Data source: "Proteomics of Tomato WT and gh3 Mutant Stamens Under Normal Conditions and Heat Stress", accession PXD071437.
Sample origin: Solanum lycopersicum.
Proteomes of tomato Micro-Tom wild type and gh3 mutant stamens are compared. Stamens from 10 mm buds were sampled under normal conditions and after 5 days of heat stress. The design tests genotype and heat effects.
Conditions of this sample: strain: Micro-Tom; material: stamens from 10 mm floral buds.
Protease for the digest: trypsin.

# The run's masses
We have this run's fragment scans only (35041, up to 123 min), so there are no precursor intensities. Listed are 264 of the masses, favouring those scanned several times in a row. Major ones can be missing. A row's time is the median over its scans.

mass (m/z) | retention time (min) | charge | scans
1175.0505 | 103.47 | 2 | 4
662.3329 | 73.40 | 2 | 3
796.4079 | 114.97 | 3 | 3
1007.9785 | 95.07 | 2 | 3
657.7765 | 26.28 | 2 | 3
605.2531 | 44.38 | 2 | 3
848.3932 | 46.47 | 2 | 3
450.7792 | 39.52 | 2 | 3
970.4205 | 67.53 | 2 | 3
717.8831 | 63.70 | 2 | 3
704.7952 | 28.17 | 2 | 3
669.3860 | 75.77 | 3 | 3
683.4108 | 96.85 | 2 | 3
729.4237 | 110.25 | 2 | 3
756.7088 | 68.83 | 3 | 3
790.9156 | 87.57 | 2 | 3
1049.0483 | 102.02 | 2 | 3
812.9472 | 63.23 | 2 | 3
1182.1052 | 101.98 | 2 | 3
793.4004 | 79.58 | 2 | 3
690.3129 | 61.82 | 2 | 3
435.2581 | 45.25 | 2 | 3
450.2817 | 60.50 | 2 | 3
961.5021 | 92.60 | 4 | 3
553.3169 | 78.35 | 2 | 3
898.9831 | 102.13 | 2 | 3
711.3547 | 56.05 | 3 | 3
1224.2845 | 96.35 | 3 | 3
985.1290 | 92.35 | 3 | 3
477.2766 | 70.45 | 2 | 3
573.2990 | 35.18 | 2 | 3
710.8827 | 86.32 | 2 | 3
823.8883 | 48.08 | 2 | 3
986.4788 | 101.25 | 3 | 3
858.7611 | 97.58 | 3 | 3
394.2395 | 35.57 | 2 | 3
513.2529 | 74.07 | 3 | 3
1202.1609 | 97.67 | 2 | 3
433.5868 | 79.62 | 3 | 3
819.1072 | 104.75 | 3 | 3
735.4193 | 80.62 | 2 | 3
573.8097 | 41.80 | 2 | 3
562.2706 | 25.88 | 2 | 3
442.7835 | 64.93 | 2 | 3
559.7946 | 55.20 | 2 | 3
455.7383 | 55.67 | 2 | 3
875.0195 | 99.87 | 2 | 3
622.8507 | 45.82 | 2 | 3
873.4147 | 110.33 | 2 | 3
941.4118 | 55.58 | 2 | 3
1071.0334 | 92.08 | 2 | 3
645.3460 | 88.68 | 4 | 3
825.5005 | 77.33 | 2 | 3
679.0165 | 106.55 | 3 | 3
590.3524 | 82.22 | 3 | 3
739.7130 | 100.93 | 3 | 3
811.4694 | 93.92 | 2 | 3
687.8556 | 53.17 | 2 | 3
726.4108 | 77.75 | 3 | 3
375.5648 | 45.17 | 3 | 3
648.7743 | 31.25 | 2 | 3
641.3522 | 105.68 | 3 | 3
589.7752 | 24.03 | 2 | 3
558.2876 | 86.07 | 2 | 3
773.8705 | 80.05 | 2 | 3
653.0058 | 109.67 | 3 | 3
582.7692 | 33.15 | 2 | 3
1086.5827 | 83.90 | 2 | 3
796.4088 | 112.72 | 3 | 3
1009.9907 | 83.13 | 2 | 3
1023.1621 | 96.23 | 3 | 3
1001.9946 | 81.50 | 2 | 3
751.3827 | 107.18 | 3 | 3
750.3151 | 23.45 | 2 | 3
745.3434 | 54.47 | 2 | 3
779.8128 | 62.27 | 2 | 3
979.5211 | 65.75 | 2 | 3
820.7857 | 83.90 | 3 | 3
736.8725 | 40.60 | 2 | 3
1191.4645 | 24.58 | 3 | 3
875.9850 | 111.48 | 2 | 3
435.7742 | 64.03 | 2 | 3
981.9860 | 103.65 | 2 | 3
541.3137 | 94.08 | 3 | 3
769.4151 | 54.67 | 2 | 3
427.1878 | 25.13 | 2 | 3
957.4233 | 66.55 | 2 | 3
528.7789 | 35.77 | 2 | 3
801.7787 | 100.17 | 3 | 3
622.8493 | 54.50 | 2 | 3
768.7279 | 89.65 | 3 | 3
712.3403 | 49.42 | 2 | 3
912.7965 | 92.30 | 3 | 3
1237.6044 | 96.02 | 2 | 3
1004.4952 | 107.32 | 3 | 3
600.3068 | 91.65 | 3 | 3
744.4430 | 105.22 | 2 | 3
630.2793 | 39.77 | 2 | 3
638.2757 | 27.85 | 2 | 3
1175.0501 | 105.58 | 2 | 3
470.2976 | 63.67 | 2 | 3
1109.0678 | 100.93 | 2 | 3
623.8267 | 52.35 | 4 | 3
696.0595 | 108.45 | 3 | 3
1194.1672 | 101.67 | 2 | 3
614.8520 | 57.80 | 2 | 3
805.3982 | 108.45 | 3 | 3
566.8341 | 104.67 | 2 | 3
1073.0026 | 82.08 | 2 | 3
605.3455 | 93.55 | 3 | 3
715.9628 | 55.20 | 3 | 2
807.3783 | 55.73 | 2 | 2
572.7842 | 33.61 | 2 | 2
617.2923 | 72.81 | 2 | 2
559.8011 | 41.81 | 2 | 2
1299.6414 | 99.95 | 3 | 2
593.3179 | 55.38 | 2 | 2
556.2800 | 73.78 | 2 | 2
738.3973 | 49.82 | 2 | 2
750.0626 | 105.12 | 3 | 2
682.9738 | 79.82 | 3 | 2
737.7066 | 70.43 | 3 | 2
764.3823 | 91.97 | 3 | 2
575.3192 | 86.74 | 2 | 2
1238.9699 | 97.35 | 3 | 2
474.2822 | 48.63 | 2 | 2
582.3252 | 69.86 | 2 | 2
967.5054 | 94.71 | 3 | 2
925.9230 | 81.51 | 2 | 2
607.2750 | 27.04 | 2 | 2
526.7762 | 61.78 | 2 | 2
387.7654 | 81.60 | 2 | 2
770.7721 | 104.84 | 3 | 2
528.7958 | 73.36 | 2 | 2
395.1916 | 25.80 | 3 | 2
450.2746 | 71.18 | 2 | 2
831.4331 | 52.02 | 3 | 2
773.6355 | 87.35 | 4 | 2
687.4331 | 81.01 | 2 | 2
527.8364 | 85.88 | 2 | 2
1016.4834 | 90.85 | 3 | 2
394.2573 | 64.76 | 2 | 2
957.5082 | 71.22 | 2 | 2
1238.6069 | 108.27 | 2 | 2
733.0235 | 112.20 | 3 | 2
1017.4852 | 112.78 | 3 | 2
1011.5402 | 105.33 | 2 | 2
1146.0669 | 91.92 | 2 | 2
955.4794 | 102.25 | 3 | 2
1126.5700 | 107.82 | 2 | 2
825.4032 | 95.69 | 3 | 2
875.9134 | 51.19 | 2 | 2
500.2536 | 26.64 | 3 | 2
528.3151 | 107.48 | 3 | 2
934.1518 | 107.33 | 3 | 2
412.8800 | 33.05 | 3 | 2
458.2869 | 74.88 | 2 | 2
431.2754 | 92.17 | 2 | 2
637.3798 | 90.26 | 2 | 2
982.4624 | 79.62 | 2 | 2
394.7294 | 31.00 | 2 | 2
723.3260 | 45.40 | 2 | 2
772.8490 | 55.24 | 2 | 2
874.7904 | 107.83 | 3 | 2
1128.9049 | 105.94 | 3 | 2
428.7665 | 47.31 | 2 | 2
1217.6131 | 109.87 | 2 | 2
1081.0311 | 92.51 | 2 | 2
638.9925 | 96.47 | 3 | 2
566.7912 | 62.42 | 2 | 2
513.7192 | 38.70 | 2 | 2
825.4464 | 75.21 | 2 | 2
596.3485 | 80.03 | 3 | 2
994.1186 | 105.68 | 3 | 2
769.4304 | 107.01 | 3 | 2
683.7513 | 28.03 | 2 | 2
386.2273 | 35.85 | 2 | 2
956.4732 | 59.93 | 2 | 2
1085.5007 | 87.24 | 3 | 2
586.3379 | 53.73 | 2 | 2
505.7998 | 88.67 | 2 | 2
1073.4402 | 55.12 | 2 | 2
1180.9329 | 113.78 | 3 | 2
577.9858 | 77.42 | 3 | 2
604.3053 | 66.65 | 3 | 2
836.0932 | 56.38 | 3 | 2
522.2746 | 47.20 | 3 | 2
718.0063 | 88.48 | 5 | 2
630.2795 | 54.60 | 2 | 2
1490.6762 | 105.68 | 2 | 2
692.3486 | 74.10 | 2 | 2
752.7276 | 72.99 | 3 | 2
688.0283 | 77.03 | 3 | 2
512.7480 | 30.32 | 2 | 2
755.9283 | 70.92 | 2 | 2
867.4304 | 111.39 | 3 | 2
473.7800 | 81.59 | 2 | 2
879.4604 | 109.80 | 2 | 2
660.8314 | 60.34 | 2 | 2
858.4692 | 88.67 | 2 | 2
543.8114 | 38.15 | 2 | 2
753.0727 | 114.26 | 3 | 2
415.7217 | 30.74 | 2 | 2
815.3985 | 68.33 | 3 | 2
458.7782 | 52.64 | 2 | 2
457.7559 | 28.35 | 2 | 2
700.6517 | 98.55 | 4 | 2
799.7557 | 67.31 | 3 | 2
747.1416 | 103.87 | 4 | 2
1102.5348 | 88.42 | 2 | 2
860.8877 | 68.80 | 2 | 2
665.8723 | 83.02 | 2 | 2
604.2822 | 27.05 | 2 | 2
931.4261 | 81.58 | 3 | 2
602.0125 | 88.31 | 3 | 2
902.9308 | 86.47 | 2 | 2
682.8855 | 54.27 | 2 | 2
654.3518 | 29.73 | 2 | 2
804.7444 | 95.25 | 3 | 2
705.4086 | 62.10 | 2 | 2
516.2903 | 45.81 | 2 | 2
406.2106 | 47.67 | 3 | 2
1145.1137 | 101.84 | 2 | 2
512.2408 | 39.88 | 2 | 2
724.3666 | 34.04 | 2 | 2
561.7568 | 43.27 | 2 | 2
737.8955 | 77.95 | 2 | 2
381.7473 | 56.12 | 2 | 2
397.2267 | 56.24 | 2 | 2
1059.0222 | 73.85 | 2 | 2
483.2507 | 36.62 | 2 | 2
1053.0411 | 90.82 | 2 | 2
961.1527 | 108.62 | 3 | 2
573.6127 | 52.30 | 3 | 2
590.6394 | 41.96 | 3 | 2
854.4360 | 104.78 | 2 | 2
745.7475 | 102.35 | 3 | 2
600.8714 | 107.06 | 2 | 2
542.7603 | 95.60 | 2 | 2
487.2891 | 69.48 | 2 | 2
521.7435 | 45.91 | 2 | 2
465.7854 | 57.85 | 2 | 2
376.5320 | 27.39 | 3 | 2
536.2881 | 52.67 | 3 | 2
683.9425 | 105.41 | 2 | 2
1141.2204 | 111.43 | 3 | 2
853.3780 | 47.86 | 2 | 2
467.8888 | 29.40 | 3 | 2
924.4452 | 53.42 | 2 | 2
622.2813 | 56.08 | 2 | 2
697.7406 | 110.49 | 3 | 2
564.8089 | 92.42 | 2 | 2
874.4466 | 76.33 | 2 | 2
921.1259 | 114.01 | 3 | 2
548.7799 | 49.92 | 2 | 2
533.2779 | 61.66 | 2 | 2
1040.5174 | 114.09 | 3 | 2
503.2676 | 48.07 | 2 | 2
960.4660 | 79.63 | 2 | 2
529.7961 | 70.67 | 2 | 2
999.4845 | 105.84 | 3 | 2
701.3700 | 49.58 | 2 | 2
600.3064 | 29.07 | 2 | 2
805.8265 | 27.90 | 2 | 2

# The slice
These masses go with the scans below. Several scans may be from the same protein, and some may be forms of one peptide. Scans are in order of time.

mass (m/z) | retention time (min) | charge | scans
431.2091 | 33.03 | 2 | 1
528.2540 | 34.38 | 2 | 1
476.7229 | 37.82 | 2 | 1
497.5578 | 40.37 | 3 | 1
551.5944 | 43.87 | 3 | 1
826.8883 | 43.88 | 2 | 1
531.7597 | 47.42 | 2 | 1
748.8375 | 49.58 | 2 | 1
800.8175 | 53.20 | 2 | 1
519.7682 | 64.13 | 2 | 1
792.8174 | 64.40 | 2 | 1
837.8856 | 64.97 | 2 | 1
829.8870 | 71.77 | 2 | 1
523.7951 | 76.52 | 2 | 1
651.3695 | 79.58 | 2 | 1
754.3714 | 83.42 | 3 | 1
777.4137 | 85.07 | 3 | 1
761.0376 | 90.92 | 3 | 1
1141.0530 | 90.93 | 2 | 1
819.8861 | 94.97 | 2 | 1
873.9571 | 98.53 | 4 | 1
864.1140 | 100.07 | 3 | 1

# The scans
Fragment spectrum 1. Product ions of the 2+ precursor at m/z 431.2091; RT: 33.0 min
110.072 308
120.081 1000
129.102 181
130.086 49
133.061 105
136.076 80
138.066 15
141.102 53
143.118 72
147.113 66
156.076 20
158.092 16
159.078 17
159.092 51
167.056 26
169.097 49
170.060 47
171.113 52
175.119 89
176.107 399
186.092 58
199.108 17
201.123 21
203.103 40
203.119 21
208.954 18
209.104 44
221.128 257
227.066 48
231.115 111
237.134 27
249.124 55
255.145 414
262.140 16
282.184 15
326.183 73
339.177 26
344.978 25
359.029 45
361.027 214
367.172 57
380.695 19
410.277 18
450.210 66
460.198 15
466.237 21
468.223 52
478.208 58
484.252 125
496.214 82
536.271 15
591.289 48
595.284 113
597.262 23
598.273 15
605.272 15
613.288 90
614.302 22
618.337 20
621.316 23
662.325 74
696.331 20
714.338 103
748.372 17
Ions assigned: 255.15 [y2], 326.18 [y3], 484.25 [y5], 613.29 [y6], 714.34 [y7], 249.12 [b2], 237.13 [y2-H2O], 466.24 [y5-H2O], 595.28 [y6-H2O], 696.33 [y7-H2O], 231.12 [b2-H2O], 221.13 [a2], 159.08 [int(GT)], 209.10 [int(AH)], 367.17 [int(GTAH)], 110.07 [H immonium], 120.08 [F immonium]
Rank 1: FTEGTAHV
Estimated confidence: 99%
Alternative assignments: none
From: Pyruvate dehydrogenase E1 component subunit alpha (LOC101256654, A0A3Q7JS72)

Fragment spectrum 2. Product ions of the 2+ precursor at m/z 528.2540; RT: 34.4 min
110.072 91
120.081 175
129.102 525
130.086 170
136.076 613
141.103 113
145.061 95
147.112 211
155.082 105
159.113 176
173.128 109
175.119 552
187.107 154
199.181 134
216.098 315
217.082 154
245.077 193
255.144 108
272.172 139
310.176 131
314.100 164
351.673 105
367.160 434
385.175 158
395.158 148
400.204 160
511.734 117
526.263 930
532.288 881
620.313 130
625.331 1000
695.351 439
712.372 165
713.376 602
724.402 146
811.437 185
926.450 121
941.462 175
Ions assigned: 175.12 [y1], 526.26 [y4], 625.33 [y5], 724.40 [y6], 811.44 [y7], 926.45 [y8], 245.08 [b2], 314.10 [b3-H2O], 217.08 [a2], 136.08 [Y immonium]
Rank 1: EDSVVSTYR
Estimated confidence: 99%
Alternative assignments: none
From: Pyruvate dehydrogenase E1 component subunit alpha (LOC101256654, A0A3Q7JS72)

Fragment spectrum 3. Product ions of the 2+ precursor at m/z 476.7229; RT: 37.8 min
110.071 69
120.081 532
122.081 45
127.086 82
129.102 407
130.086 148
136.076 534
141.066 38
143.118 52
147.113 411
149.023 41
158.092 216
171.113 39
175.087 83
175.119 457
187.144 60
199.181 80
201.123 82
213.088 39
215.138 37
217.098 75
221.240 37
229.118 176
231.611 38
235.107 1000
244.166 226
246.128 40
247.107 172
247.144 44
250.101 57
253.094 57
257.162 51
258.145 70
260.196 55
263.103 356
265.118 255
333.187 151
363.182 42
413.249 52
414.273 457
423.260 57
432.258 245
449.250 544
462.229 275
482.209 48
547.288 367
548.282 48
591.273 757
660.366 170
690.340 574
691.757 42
Ions assigned: 175.12 [y1], 333.19 [y3], 462.23 [y4], 591.27 [y5], 690.34 [y6], 263.10 [b2], 158.09 [y1-NH3], 235.11 [a2], 201.12 [int(VE-CO)], 229.12 [int(VE)], 247.14 [int(FV)], 120.08 [F immonium]
Rank 1: DFVEEASR
Estimated confidence: 99%
Alternative assignments: none
From: TMPIT-like protein (LOC101253983, A0A3Q7GCA8)

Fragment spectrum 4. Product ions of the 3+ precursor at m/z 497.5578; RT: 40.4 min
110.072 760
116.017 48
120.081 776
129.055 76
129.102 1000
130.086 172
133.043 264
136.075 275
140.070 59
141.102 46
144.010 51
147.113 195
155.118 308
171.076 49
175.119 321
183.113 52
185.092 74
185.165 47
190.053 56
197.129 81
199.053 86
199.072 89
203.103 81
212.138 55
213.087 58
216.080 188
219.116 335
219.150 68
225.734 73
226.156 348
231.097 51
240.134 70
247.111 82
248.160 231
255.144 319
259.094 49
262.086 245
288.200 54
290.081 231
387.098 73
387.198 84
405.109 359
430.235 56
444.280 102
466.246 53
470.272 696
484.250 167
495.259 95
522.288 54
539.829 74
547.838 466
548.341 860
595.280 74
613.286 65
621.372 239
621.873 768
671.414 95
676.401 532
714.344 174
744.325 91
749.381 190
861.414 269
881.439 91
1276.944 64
Relative to scan 1, the neutral mass is about 629.25 Da heavier. Shared peaks include scan 1's y2, y5, y6 and y7.
Ions assigned: 255.14 [y2], 484.25 [y5], 613.29 [y6], 714.34 [y7], 861.41 [y8], 495.26 [y9^2], 290.08 [b2], 405.11 [b3], 466.25 [y5-H2O], 595.28 [y6-H2O], 387.10 [b3-H2O], 133.04 [a1], 262.09 [a2], 110.07 [H immonium], 120.08 [F immonium]
Rank 1: C[Carbamidomethyl]EDPKFTEGTAHV
Estimated confidence: 99%
Alternative assignments: none
From: Pyruvate dehydrogenase E1 component subunit alpha (LOC101256654, A0A3Q7JS72)

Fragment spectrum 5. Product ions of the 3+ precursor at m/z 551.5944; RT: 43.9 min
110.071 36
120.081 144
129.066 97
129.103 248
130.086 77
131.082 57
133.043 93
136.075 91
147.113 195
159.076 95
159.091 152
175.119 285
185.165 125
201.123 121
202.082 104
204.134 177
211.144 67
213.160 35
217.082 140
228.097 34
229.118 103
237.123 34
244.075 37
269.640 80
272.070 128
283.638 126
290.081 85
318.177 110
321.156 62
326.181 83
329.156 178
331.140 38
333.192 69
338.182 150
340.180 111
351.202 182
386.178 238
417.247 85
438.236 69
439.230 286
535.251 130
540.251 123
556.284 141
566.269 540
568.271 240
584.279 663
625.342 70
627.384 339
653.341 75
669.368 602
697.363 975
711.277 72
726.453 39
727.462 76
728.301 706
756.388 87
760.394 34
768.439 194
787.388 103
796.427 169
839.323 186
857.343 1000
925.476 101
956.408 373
Ions assigned: 175.12 [y1], 338.18 [y2], 439.23 [y3], 568.27 [y4], 728.30 [y5], 857.34 [y6], 956.41 [y7], 535.25 [y8^2], 329.16 [b3], 386.18 [b4], 584.28 [b6], 697.36 [b7], 796.43 [b8], 925.48 [b9], 321.16 [y2-NH3], 711.28 [y5-NH3], 839.32 [y6-H2O], 566.27 [b6-H2O], 283.64 [b6-H2O^2], 340.18 [b7-H2O^2], 556.28 [a6], 669.37 [a7], 768.44 [a8], 185.17 [int(LV-CO)], 201.12 [int(VE-CO)], 213.16 [int(LV)], 229.12 [int(VE)], 272.07 [int(EC[Carbamidomethyl]-H2O)], 290.08 [int(EC[Carbamidomethyl])], 133.04 [C(cam) immonium], 136.08 [Y immonium]
Rank 1: RGDGPTLVEC[Carbamidomethyl]ETYR
Estimated confidence: 99%
Alternative assignments: none
From: Pyruvate dehydrogenase E1 component subunit alpha (LOC101256654, A0A3Q7JS72)

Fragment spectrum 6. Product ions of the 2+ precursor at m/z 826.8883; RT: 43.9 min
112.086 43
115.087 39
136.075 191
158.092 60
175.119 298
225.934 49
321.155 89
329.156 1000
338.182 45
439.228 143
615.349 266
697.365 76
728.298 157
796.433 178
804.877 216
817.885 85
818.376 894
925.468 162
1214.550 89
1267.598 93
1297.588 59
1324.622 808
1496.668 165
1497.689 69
Same neutral mass as scan 5, in a different charge state and at about the same time. Recurring here: scan 5's b3, b7, b8, b9, y1, y2, y3 and y5.
Ions assigned: 175.12 [y1], 338.18 [y2], 439.23 [y3], 728.30 [y5], 1267.60 [y10], 1324.62 [y11], 1496.67 [y13], 329.16 [b3], 697.37 [b7], 796.43 [b8], 925.47 [b9], 1214.55 [b11], 158.09 [y1-NH3], 321.16 [y2-NH3], 1297.59 [b12-H2O], 817.89 [precursor-H2O^2], 818.38 [precursor-NH3^2], 112.09 [R-NH3 immonium], 136.08 [Y immonium]
Rank 1: RGDGPTLVEC[Carbamidomethyl]ETYR
Estimated confidence: 99%
Alternative assignments: none
From: Pyruvate dehydrogenase E1 component subunit alpha (LOC101256654, A0A3Q7JS72)

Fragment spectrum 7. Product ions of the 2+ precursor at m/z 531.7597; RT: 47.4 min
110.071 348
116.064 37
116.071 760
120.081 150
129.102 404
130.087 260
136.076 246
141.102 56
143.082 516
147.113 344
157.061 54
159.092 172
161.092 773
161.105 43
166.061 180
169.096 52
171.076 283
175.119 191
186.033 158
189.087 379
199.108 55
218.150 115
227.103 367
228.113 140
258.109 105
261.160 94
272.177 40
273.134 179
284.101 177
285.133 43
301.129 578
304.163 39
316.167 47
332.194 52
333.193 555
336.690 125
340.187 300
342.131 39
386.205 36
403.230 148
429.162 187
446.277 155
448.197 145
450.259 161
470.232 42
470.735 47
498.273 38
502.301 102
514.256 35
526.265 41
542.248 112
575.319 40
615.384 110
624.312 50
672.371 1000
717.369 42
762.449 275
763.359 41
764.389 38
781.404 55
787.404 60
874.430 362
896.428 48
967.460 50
Ions assigned: 147.11 [y1], 333.19 [y2], 446.28 [y3], 575.32 [y4], 672.37 [y5], 336.69 [y5^2], 787.40 [y6], 874.43 [y7], 189.09 [b2], 129.10 [y1-H2O], 130.09 [y1-NH3], 316.17 [y2-NH3], 171.08 [b2-H2O], 258.11 [b3-H2O], 161.09 [a2], 340.19 [int(PEI)], 342.13 [int(DPE)], 429.16 [int(SDPE)], 526.27 [int(PEIW)], 159.09 [W immonium]
Rank 1: STSDPEIWK
Estimated confidence: 99%
Alternative assignments: none
From: Pyruvate dehydrogenase E1 component subunit alpha (LOC101256654, A0A3Q7JS72)

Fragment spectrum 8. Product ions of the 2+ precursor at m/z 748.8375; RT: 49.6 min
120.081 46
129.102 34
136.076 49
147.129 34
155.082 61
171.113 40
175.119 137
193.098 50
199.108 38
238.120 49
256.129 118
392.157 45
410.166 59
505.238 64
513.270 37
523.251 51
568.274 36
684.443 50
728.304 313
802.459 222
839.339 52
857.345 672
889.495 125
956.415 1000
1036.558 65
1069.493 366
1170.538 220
Relative to scan 5, this peptide measures about 156.10 Da lighter. Recurring here: scan 5's y1, y4, y5, y6 and y7.
Ions assigned: 175.12 [y1], 568.27 [y4], 728.30 [y5], 857.35 [y6], 956.42 [y7], 1069.49 [y8], 1170.54 [y9], 839.34 [y6-H2O], 410.17 [b5-H2O], 523.25 [b6-H2O], 155.08 [int(GP)], 171.11 [int(PT-CO)], 199.11 [int(PT)], 238.12 [int(GPT-H2O)], 256.13 [int(GPT)], 136.08 [Y immonium]
Rank 1: GDGPTLVEC[Carbamidomethyl]ETYR
Estimated confidence: 99%
Alternative assignments: none
From: Pyruvate dehydrogenase E1 component subunit alpha (LOC101256654, A0A3Q7JS72)

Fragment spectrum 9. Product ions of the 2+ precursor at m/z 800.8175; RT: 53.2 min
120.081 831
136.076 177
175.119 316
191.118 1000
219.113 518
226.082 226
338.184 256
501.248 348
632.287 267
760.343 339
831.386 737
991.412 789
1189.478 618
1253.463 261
Ions assigned: 175.12 [y1], 338.18 [y2], 501.25 [y3], 632.29 [y4], 760.34 [y5], 831.39 [y6], 991.41 [y7], 1253.46 [y9], 219.11 [b2], 1189.48 [y9-CH4SO], 191.12 [a2], 120.08 [F immonium], 136.08 [Y immonium]
Rank 1: AFEDM[Oxidation]C[Carbamidomethyl]AQMYYR
Estimated confidence: 99%
Alternative assignments: none
From: Pyruvate dehydrogenase E1 component subunit alpha (LOC101256654, A0A3Q7JS72)

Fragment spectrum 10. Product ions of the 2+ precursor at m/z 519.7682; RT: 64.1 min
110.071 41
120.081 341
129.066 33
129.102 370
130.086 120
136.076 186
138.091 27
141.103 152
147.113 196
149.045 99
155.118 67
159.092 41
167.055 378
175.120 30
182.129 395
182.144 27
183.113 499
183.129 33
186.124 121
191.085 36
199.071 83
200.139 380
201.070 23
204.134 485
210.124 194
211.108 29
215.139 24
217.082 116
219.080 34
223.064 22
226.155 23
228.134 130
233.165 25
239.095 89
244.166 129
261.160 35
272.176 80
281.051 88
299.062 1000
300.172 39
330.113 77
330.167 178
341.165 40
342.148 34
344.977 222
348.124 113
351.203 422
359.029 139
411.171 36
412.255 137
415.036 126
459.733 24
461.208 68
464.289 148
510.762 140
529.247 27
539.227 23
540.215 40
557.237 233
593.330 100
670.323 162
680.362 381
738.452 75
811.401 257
Ions assigned: 147.11 [y1], 204.13 [y2], 351.20 [y3], 464.29 [y4], 593.33 [y5], 680.36 [y6], 811.40 [y7], 228.13 [b2], 129.10 [y1-H2O], 130.09 [y1-NH3], 186.12 [y2-H2O], 210.12 [b2-H2O], 211.11 [b2-NH3], 341.17 [b3-H2O], 342.15 [b3-NH3], 557.24 [b5-H2O], 670.32 [b6-H2O], 200.14 [a2], 510.76 [precursor-H2O^2], 191.09 [int(MS-CO)], 199.07 [int(SE-H2O)], 201.07 [int(MS-H2O)], 217.08 [int(SE)], 219.08 [int(MS)], 233.17 [int(LF-CO)], 261.16 [int(LF)], 330.11 [int(MSE-H2O)], 330.17 [int(SEL)], 348.12 [int(MSE)], 461.21 [int(MSEL)], 120.08 [F immonium]
Rank 1: QVMSELFGK
Estimated confidence: 99%
Alternative assignments: none
From: Pyruvate dehydrogenase E1 component subunit alpha (LOC101256654, A0A3Q7JS72)

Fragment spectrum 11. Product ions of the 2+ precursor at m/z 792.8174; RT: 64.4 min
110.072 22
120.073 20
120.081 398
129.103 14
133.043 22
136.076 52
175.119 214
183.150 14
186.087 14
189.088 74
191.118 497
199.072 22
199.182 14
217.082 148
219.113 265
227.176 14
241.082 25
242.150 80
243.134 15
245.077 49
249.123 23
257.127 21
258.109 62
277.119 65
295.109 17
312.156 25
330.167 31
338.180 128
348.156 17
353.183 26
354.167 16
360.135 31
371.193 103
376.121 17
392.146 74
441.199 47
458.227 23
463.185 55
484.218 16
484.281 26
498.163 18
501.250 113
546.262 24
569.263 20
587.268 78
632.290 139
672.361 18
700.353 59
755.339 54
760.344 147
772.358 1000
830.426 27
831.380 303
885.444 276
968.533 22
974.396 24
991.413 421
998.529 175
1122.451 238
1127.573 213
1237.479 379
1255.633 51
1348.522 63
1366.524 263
Against scan 9, this peptide measures about 16.00 Da lighter. Recurring here: scan 9's b2, y1, y2, y3, y4, y5, y6 and y7. Moved by the same mass: scan 9's y9 to 1237.48.
Ions assigned: 175.12 [y1], 338.18 [y2], 501.25 [y3], 632.29 [y4], 760.34 [y5], 831.38 [y6], 991.41 [y7], 1122.45 [y8], 1237.48 [y9], 1366.52 [y10], 219.11 [b2], 348.16 [b3], 463.19 [b4], 484.22 [y3-NH3], 974.40 [y7-NH3], 1348.52 [y10-H2O], 191.12 [a2], 217.08 [int(ED-CO)], 245.08 [int(ED)], 249.12 [int(FE-CO)], 277.12 [int(FE)], 295.11 [int(MY)], 360.14 [int(C[Carbamidomethyl]AQ)], 392.15 [int(FED)], 120.08 [F immonium], 133.04 [C(cam) immonium], 136.08 [Y immonium]
Rank 1: AFEDMC[Carbamidomethyl]AQMYYR
Estimated confidence: 99%
Alternative assignments: none
From: Pyruvate dehydrogenase E1 component subunit alpha (LOC101256654, A0A3Q7JS72)

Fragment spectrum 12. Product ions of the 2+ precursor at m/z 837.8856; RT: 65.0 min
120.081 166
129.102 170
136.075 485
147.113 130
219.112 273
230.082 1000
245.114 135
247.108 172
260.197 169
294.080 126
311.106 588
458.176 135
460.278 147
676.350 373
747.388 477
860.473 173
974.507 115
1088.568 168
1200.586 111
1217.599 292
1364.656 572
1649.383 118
Ions assigned: 147.11 [y1], 260.20 [y2], 460.28 [y4], 676.35 [y6], 747.39 [y7], 860.47 [y8], 974.51 [y9], 1088.57 [y10], 1217.60 [y11], 1364.66 [y12], 311.11 [b2], 458.18 [b3], 129.10 [y1-H2O], 1200.59 [y11-NH3], 247.11 [b2-CH4SO], 120.08 [F immonium], 136.08 [Y immonium]
Rank 1: YM[Oxidation]FENNLASEAELK
Estimated confidence: 99%
Alternative assignments: none
From: Pyruvate dehydrogenase E1 component subunit alpha (LOC101256654, A0A3Q7JS72)

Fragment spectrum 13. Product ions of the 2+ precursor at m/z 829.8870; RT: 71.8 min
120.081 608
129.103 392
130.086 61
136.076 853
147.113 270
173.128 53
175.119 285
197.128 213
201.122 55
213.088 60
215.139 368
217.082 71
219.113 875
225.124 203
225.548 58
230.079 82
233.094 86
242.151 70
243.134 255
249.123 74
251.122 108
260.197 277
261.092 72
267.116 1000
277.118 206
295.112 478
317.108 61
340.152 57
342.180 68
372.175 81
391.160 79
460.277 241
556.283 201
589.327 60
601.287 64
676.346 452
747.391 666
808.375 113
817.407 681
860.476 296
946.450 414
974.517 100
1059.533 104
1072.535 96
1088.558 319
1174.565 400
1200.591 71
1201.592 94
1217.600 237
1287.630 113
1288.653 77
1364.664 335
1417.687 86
Against scan 12, the neutral mass is about 16.00 Da lighter. Shared peaks include scan 12's y4, y6, y7, y8, y9, y10, y11 and y12. Shifted by that mass: scan 12's b2 to 295.11.
Ions assigned: 147.11 [y1], 260.20 [y2], 460.28 [y4], 676.35 [y6], 747.39 [y7], 860.48 [y8], 974.52 [y9], 1088.56 [y10], 1217.60 [y11], 1364.66 [y12], 295.11 [b2], 129.10 [y1-H2O], 130.09 [y1-NH3], 267.12 [a2], 217.08 [int(SE)], 249.12 [int(FE-CO)], 277.12 [int(FE)], 342.18 [int(NNL)], 391.16 [int(FEN)], 120.08 [F immonium], 136.08 [Y immonium]
Rank 1: YMFENNLASEAELK
Estimated confidence: 99%
Alternative assignments: none
From: Pyruvate dehydrogenase E1 component subunit alpha (LOC101256654, A0A3Q7JS72)
Probable second peptide in the scan: EIEIDIEPTDTIDR (2+, m/z 829.91): 175.12 [y1], 243.13 [b2], 372.18 [b3], 817.41 [y7], 946.45 [y8], 1059.53 [y9], 1174.57 [y10]

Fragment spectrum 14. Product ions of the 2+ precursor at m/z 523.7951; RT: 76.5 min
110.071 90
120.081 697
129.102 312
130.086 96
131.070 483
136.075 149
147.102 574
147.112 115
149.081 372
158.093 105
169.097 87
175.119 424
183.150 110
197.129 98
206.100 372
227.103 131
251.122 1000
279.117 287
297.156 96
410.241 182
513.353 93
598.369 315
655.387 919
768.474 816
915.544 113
Ions assigned: 175.12 [y1], 598.37 [y5], 655.39 [y6], 768.47 [y7], 915.54 [y8], 279.12 [b2], 158.09 [y1-NH3], 251.12 [a2], 120.08 [F immonium]
Rank 1: MFLGPINVR
Estimated confidence: 99%
Alternative assignments: none
From: TMPIT-like protein (LOC101253983, A0A3Q7GCA8)

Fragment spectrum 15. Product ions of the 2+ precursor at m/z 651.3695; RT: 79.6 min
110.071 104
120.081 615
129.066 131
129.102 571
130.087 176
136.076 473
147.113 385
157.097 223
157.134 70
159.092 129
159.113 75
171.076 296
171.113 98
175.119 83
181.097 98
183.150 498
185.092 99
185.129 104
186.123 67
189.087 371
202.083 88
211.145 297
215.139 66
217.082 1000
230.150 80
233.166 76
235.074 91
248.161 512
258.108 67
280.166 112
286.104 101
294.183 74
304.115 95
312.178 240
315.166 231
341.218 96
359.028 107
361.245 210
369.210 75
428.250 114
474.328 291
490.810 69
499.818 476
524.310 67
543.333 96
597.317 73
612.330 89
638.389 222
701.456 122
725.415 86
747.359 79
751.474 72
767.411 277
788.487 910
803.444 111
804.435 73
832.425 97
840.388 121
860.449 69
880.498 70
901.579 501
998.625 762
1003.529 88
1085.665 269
Ions assigned: 147.11 [y1], 248.16 [y2], 361.25 [y3], 474.33 [y4], 701.46 [y6], 788.49 [y7], 901.58 [y8], 998.63 [y9], 499.82 [y9^2], 1085.67 [y10], 543.33 [y10^2], 217.08 [b2], 304.12 [b3], 129.10 [y1-H2O], 130.09 [y1-NH3], 230.15 [y2-H2O], 490.81 [y9-H2O^2], 286.10 [b3-H2O], 189.09 [a2], 157.10 [int(SP-CO)], 183.15 [int(PL-CO)], 185.09 [int(SP)], 202.08 [int(SN)], 211.15 [int(PL)], 215.14 [int(IT)], 315.17 [int(LSN)], 341.22 [int(NLL)], 428.25 [int(LSNL)], 638.39 [int(PLSNLL)]
Rank 1: TDSPLSNLLITK
Estimated confidence: 99%
Alternative assignments: none
From: a variant or close relative of Pyruvate dehydrogenase E1 component subunit alpha (LOC101256654, A0A3Q7JS72)

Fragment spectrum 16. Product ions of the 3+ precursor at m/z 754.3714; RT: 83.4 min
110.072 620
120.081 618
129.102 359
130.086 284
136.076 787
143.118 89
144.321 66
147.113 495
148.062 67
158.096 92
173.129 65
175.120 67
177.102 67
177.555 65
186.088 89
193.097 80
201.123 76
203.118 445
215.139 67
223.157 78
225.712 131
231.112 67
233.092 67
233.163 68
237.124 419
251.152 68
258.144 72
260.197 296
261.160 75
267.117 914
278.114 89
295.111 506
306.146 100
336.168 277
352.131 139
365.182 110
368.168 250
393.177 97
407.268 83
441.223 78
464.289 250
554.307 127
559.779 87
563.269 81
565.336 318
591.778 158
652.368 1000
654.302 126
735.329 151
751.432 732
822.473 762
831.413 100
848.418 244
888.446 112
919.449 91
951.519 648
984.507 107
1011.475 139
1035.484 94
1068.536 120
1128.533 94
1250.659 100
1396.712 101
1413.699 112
Ions assigned: 147.11 [y1], 260.20 [y2], 407.27 [y3], 464.29 [y4], 565.34 [y5], 652.37 [y6], 751.43 [y7], 822.47 [y8], 951.52 [y9], 1413.70 [y13], 295.11 [b2], 352.13 [b3], 735.33 [b6], 368.17 [b6^2], 848.42 [b7], 1011.48 [b8], 563.27 [b9^2], 591.78 [b10^2], 129.10 [y1-H2O], 130.09 [y1-NH3], 231.11 [b2-CH4SO], 267.12 [a2], 186.09 [int(GQ)], 223.16 [int(HL-CO)], 233.16 [int(FI-CO)], 251.15 [int(HL)], 258.14 [int(AVS)], 261.16 [int(FI)], 278.11 [int(YN)], 306.15 [int(TGF)], 393.18 [int(STGF)], 441.22 [int(GFVH)], 110.07 [H immonium], 120.08 [F immonium], 136.08 [Y immonium]
Rank 1: M[Oxidation]FGFVHLYNGQEAVSTGFIK
Estimated confidence: 99%
Alternative assignments: none
From: Pyruvate dehydrogenase E1 component subunit alpha (LOC101256654, A0A3Q7JS72)

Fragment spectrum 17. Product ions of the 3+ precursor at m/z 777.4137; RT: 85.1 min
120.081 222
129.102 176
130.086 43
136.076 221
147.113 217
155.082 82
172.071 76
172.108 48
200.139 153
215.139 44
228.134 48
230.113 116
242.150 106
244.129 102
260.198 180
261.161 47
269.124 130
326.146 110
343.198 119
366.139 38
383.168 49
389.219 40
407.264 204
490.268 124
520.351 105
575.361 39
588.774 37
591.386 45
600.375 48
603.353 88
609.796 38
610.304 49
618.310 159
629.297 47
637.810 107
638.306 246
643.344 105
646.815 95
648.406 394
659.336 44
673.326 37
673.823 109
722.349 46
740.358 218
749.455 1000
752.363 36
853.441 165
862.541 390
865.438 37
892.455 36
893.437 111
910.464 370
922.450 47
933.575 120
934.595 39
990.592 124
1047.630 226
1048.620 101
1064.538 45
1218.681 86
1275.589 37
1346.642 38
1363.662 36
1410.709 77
Ions assigned: -
Rank 1: unassigned

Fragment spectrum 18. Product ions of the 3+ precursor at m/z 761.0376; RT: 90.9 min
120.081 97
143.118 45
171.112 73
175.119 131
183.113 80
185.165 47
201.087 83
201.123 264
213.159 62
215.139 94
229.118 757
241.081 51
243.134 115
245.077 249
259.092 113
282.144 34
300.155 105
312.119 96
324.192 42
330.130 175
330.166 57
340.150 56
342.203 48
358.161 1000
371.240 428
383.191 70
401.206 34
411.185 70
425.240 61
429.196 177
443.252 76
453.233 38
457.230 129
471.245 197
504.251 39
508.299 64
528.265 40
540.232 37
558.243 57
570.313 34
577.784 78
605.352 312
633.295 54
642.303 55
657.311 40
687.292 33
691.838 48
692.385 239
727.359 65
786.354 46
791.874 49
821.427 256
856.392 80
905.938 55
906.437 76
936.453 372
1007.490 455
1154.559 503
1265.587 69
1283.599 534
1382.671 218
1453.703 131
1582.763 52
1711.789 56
Ions assigned: 175.12 [y1], 371.24 [y3], 508.30 [y4], 605.35 [y5], 692.39 [y6], 821.43 [y7], 936.45 [y8], 1007.49 [y9], 504.25 [y9^2], 1154.56 [y10], 577.78 [y10^2], 1283.60 [y11], 642.30 [y11^2], 1382.67 [y12], 691.84 [y12^2], 1453.70 [y13], 727.36 [y13^2], 1582.76 [y14], 791.87 [y14^2], 1711.79 [y15], 856.39 [y15^2], 905.94 [y16^2], 229.12 [b2], 358.16 [b3], 471.25 [b4], 570.31 [b5], 1265.59 [y11-H2O], 633.30 [y11-H2O^2], 340.15 [b3-H2O], 453.23 [b4-H2O], 201.12 [a2], 330.17 [a3], 443.25 [a4], 143.12 [int(AV-CO)], 171.11 [int(AV)], 185.17 [int(LV-CO)], 201.09 [int(EA)], 213.16 [int(LV)], 215.14 [int(EL-CO)], 241.08 [int(EE-H2O)], 243.13 [int(EL)], 245.08 [int(DE)], 259.09 [int(EE)], 282.14 [int(EAV-H2O)], 300.16 [int(EAV)], 312.12 [int(EEA-H2O)], 324.19 [int(ELV-H2O)], 330.13 [int(EEA)], 342.20 [int(ELV)], 429.20 [int(VEEA)], 457.23 [int(DELV)], 120.08 [F immonium], 906.44 [y16^2 M+1]
Rank 1: IDELVEEAVEFADESPHPVR
Estimated confidence: 99%
Alternative assignments: none
From: Pyruvate dehydrogenase E1 component subunit alpha (LOC101256654, A0A3Q7JS72)

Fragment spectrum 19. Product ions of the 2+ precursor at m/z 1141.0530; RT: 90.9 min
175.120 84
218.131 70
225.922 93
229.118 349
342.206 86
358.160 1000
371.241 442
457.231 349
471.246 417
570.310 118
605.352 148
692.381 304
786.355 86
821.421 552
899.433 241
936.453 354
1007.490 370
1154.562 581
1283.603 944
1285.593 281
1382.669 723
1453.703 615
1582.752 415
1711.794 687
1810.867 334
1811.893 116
Same neutral mass as scan 18, at another charge and at about the same time. Recurring here: that scan's y8, y9, y10, y11, y12, y13, y14 and y15.
Ions assigned: 175.12 [y1], 371.24 [y3], 605.35 [y5], 692.38 [y6], 821.42 [y7], 936.45 [y8], 1007.49 [y9], 1154.56 [y10], 1283.60 [y11], 1382.67 [y12], 1453.70 [y13], 1582.75 [y14], 1711.79 [y15], 1810.87 [y16], 229.12 [b2], 358.16 [b3], 471.25 [b4], 570.31 [b5], 899.43 [b8], 457.23 [int(DELV)]
Rank 1: IDELVEEAVEFADESPHPVR
Estimated confidence: 99%
Alternative assignments: none
From: Pyruvate dehydrogenase E1 component subunit alpha (LOC101256654, A0A3Q7JS72)

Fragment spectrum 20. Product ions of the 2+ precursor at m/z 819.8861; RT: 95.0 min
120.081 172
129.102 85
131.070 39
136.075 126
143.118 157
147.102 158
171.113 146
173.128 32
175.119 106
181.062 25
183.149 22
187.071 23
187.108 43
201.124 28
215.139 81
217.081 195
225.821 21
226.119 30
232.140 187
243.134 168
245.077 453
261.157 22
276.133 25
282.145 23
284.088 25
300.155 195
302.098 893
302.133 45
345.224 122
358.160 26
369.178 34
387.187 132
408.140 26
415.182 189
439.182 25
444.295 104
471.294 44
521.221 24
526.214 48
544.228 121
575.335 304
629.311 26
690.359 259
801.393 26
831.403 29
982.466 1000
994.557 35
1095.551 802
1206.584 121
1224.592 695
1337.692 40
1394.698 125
Ions assigned: 175.12 [y1], 232.14 [y2], 345.22 [y3], 444.30 [y4], 575.34 [y5], 690.36 [y6], 982.47 [y8], 1095.55 [y9], 1224.59 [y10], 1394.70 [y12], 245.08 [b2], 302.10 [b3], 415.18 [b4], 544.23 [b5], 801.39 [y7-H2O], 1206.58 [y10-H2O], 284.09 [b3-H2O], 526.21 [b5-H2O], 217.08 [a2], 387.19 [a4], 143.12 [int(GL-CO)], 171.11 [int(GL)], 187.07 [int(EG)], 215.14 [int(LE-CO)], 243.13 [int(LE)], 282.15 [int(EGL-H2O)], 300.16 [int(EGL)], 408.14 [int(YED)], 521.22 [int(LYED)], 136.08 [Y immonium]
Rank 1: DEGLELYEDMVLGR
Estimated confidence: 99%
Alternative assignments: none
From: Pyruvate dehydrogenase E1 component subunit alpha (LOC101256654, A0A3Q7JS72)

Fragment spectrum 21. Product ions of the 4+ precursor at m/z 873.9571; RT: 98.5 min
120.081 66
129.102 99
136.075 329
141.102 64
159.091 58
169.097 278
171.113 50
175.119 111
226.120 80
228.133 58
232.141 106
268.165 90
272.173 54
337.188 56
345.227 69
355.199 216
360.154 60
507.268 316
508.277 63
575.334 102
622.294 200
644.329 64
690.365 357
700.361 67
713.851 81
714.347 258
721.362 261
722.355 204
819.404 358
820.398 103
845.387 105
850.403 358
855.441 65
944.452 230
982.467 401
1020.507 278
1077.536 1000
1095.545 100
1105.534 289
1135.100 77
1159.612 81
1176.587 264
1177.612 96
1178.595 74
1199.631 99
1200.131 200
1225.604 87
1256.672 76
Compared with scan 20, the neutral mass is about 1854.04 Da heavier. Shared peaks include scan 20's y1, y2, y3, y5, y6, y8 and y9.
Ions assigned: 175.12 [y1], 232.14 [y2], 345.23 [y3], 575.33 [y5], 690.37 [y6], 819.40 [y7], 982.47 [y8], 1095.55 [y9], 700.36 [b13^2], 1135.10 [b21^2], 1199.63 [b22^2], 1077.54 [y9-H2O], 226.12 [b2-NH3], 171.11 [int(GL)], 228.13 [int(NL)], 136.08 [Y immonium], 1200.13 [b22^2 M+1]
Rank 1: NKKPNTDSSLSNLLITKDEGLELYEDMVLGR
Estimated confidence: 90%
Alternative assignments: none
From: Pyruvate dehydrogenase E1 component subunit alpha (LOC101256654, A0A3Q7JS72)

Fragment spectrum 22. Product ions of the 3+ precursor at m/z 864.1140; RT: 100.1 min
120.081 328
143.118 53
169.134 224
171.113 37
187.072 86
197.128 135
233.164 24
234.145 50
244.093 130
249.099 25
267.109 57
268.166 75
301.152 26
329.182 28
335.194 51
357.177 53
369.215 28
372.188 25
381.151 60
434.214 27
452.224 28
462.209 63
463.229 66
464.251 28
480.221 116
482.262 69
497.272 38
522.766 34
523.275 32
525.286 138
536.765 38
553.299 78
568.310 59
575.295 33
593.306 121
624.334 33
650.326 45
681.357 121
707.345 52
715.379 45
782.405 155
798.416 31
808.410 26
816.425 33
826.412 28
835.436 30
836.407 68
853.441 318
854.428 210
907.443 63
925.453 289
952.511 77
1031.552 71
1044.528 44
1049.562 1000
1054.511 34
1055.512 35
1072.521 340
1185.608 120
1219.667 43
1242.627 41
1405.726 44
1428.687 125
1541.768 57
Ions assigned: 234.15 [y2], 335.19 [y3], 482.26 [y4], 553.30 [y5], 624.33 [y6], 681.36 [y7], 782.41 [y8], 853.44 [y9], 952.51 [y10], 1049.56 [y11], 525.29 [y11^2], 1219.67 [y13], 1405.73 [y15], 267.11 [b2], 381.15 [b3], 480.22 [b4], 593.31 [b5], 650.33 [b6], 707.35 [b7], 925.45 [b9], 463.23 [b9^2], 1072.52 [b10], 536.77 [b10^2], 1185.61 [b11], 1242.63 [b12], 1428.69 [b14], 1541.77 [b15], 464.25 [y4-H2O], 835.44 [y9-H2O], 1031.55 [y11-H2O], 249.10 [b2-H2O], 462.21 [b4-H2O], 575.30 [b5-H2O], 836.41 [b8-H2O], 907.44 [b9-H2O], 1054.51 [b10-H2O], 452.22 [a4], 1044.53 [a10], 143.12 [int(LG-CO)], 169.13 [int(PV-CO)], 171.11 [int(LG)], 187.07 [int(GE)], 197.13 [int(PV)], 244.09 [int(GEG)], 268.17 [int(GIP)], 301.15 [int(ATGA)], 329.18 [int(VATG)], 357.18 [int(IGEG)], 369.22 [int(PVAT)], 497.27 [int(PVATGA)], 120.08 [F immonium], 1055.51 [b10-H2O M+1]
Rank 1: EHNVLGGFAFIGEGIPVATGAAFTSK
Estimated confidence: 99%
Alternative assignments: none
From: Pyruvate dehydrogenase E1 component subunit alpha (LOC101256654, A0A3Q7JS72)

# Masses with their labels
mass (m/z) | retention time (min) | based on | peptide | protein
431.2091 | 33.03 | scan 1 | FTEGTAHV | Pyruvate dehydrogenase E1 component subunit alpha (A0A3Q7JS72)
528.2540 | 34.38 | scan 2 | EDSVVSTYR | Pyruvate dehydrogenase E1 component subunit alpha (A0A3Q7JS72)
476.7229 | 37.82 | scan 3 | DFVEEASR | TMPIT-like protein (A0A3Q7GCA8)
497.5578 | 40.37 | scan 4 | C[Carbamidomethyl]EDPKFTEGTAHV | Pyruvate dehydrogenase E1 component subunit alpha (A0A3Q7JS72)
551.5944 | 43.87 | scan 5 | RGDGPTLVEC[Carbamidomethyl]ETYR | Pyruvate dehydrogenase E1 component subunit alpha (A0A3Q7JS72)
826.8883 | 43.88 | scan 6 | RGDGPTLVEC[Carbamidomethyl]ETYR | Pyruvate dehydrogenase E1 component subunit alpha (A0A3Q7JS72)
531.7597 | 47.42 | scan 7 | STSDPEIWK | Pyruvate dehydrogenase E1 component subunit alpha (A0A3Q7JS72)
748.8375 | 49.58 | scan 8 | GDGPTLVEC[Carbamidomethyl]ETYR | Pyruvate dehydrogenase E1 component subunit alpha (A0A3Q7JS72)
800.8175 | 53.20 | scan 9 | AFEDM[Oxidation]C[Carbamidomethyl]AQMYYR | Pyruvate dehydrogenase E1 component subunit alpha (A0A3Q7JS72)
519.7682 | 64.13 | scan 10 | QVMSELFGK | Pyruvate dehydrogenase E1 component subunit alpha (A0A3Q7JS72)
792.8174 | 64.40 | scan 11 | AFEDMC[Carbamidomethyl]AQMYYR | Pyruvate dehydrogenase E1 component subunit alpha (A0A3Q7JS72)
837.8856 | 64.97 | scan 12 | YM[Oxidation]FENNLASEAELK | Pyruvate dehydrogenase E1 component subunit alpha (A0A3Q7JS72)
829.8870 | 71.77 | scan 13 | YMFENNLASEAELK | Pyruvate dehydrogenase E1 component subunit alpha (A0A3Q7JS72)
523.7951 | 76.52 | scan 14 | MFLGPINVR | TMPIT-like protein (A0A3Q7GCA8)
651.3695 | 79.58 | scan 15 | TDSPLSNLLITK | a variant or close relative of Pyruvate dehydrogenase E1 component subunit alpha (A0A3Q7JS72)
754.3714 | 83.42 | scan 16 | M[Oxidation]FGFVHLYNGQEAVSTGFIK | Pyruvate dehydrogenase E1 component subunit alpha (A0A3Q7JS72)
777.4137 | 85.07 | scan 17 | unlabelled | -
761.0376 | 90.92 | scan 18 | IDELVEEAVEFADESPHPVR | Pyruvate dehydrogenase E1 component subunit alpha (A0A3Q7JS72)
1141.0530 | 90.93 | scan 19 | IDELVEEAVEFADESPHPVR | Pyruvate dehydrogenase E1 component subunit alpha (A0A3Q7JS72)
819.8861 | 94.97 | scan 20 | DEGLELYEDMVLGR | Pyruvate dehydrogenase E1 component subunit alpha (A0A3Q7JS72)
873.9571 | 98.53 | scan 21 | NKKPNTDSSLSNLLITKDEGLELYEDMVLGR | Pyruvate dehydrogenase E1 component subunit alpha (A0A3Q7JS72)
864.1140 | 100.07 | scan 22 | EHNVLGGFAFIGEGIPVATGAAFTSK | Pyruvate dehydrogenase E1 component subunit alpha (A0A3Q7JS72)

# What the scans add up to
- Scans 1, 2, 4, 5, 6, 7, 8, 9, 10, 11, 12, 13, 15, 16, 18, 19, 20, 21 and 22: 15 peptides of Pyruvate dehydrogenase E1 component subunit alpha (LOC101256654, A0A3Q7JS72) or of its close relatives.
- Scans 3 and 14: 2 peptides of TMPIT-like protein (LOC101253983, A0A3Q7GCA8). These scans cover residues 19-26 and 114-122 of its 371 residues.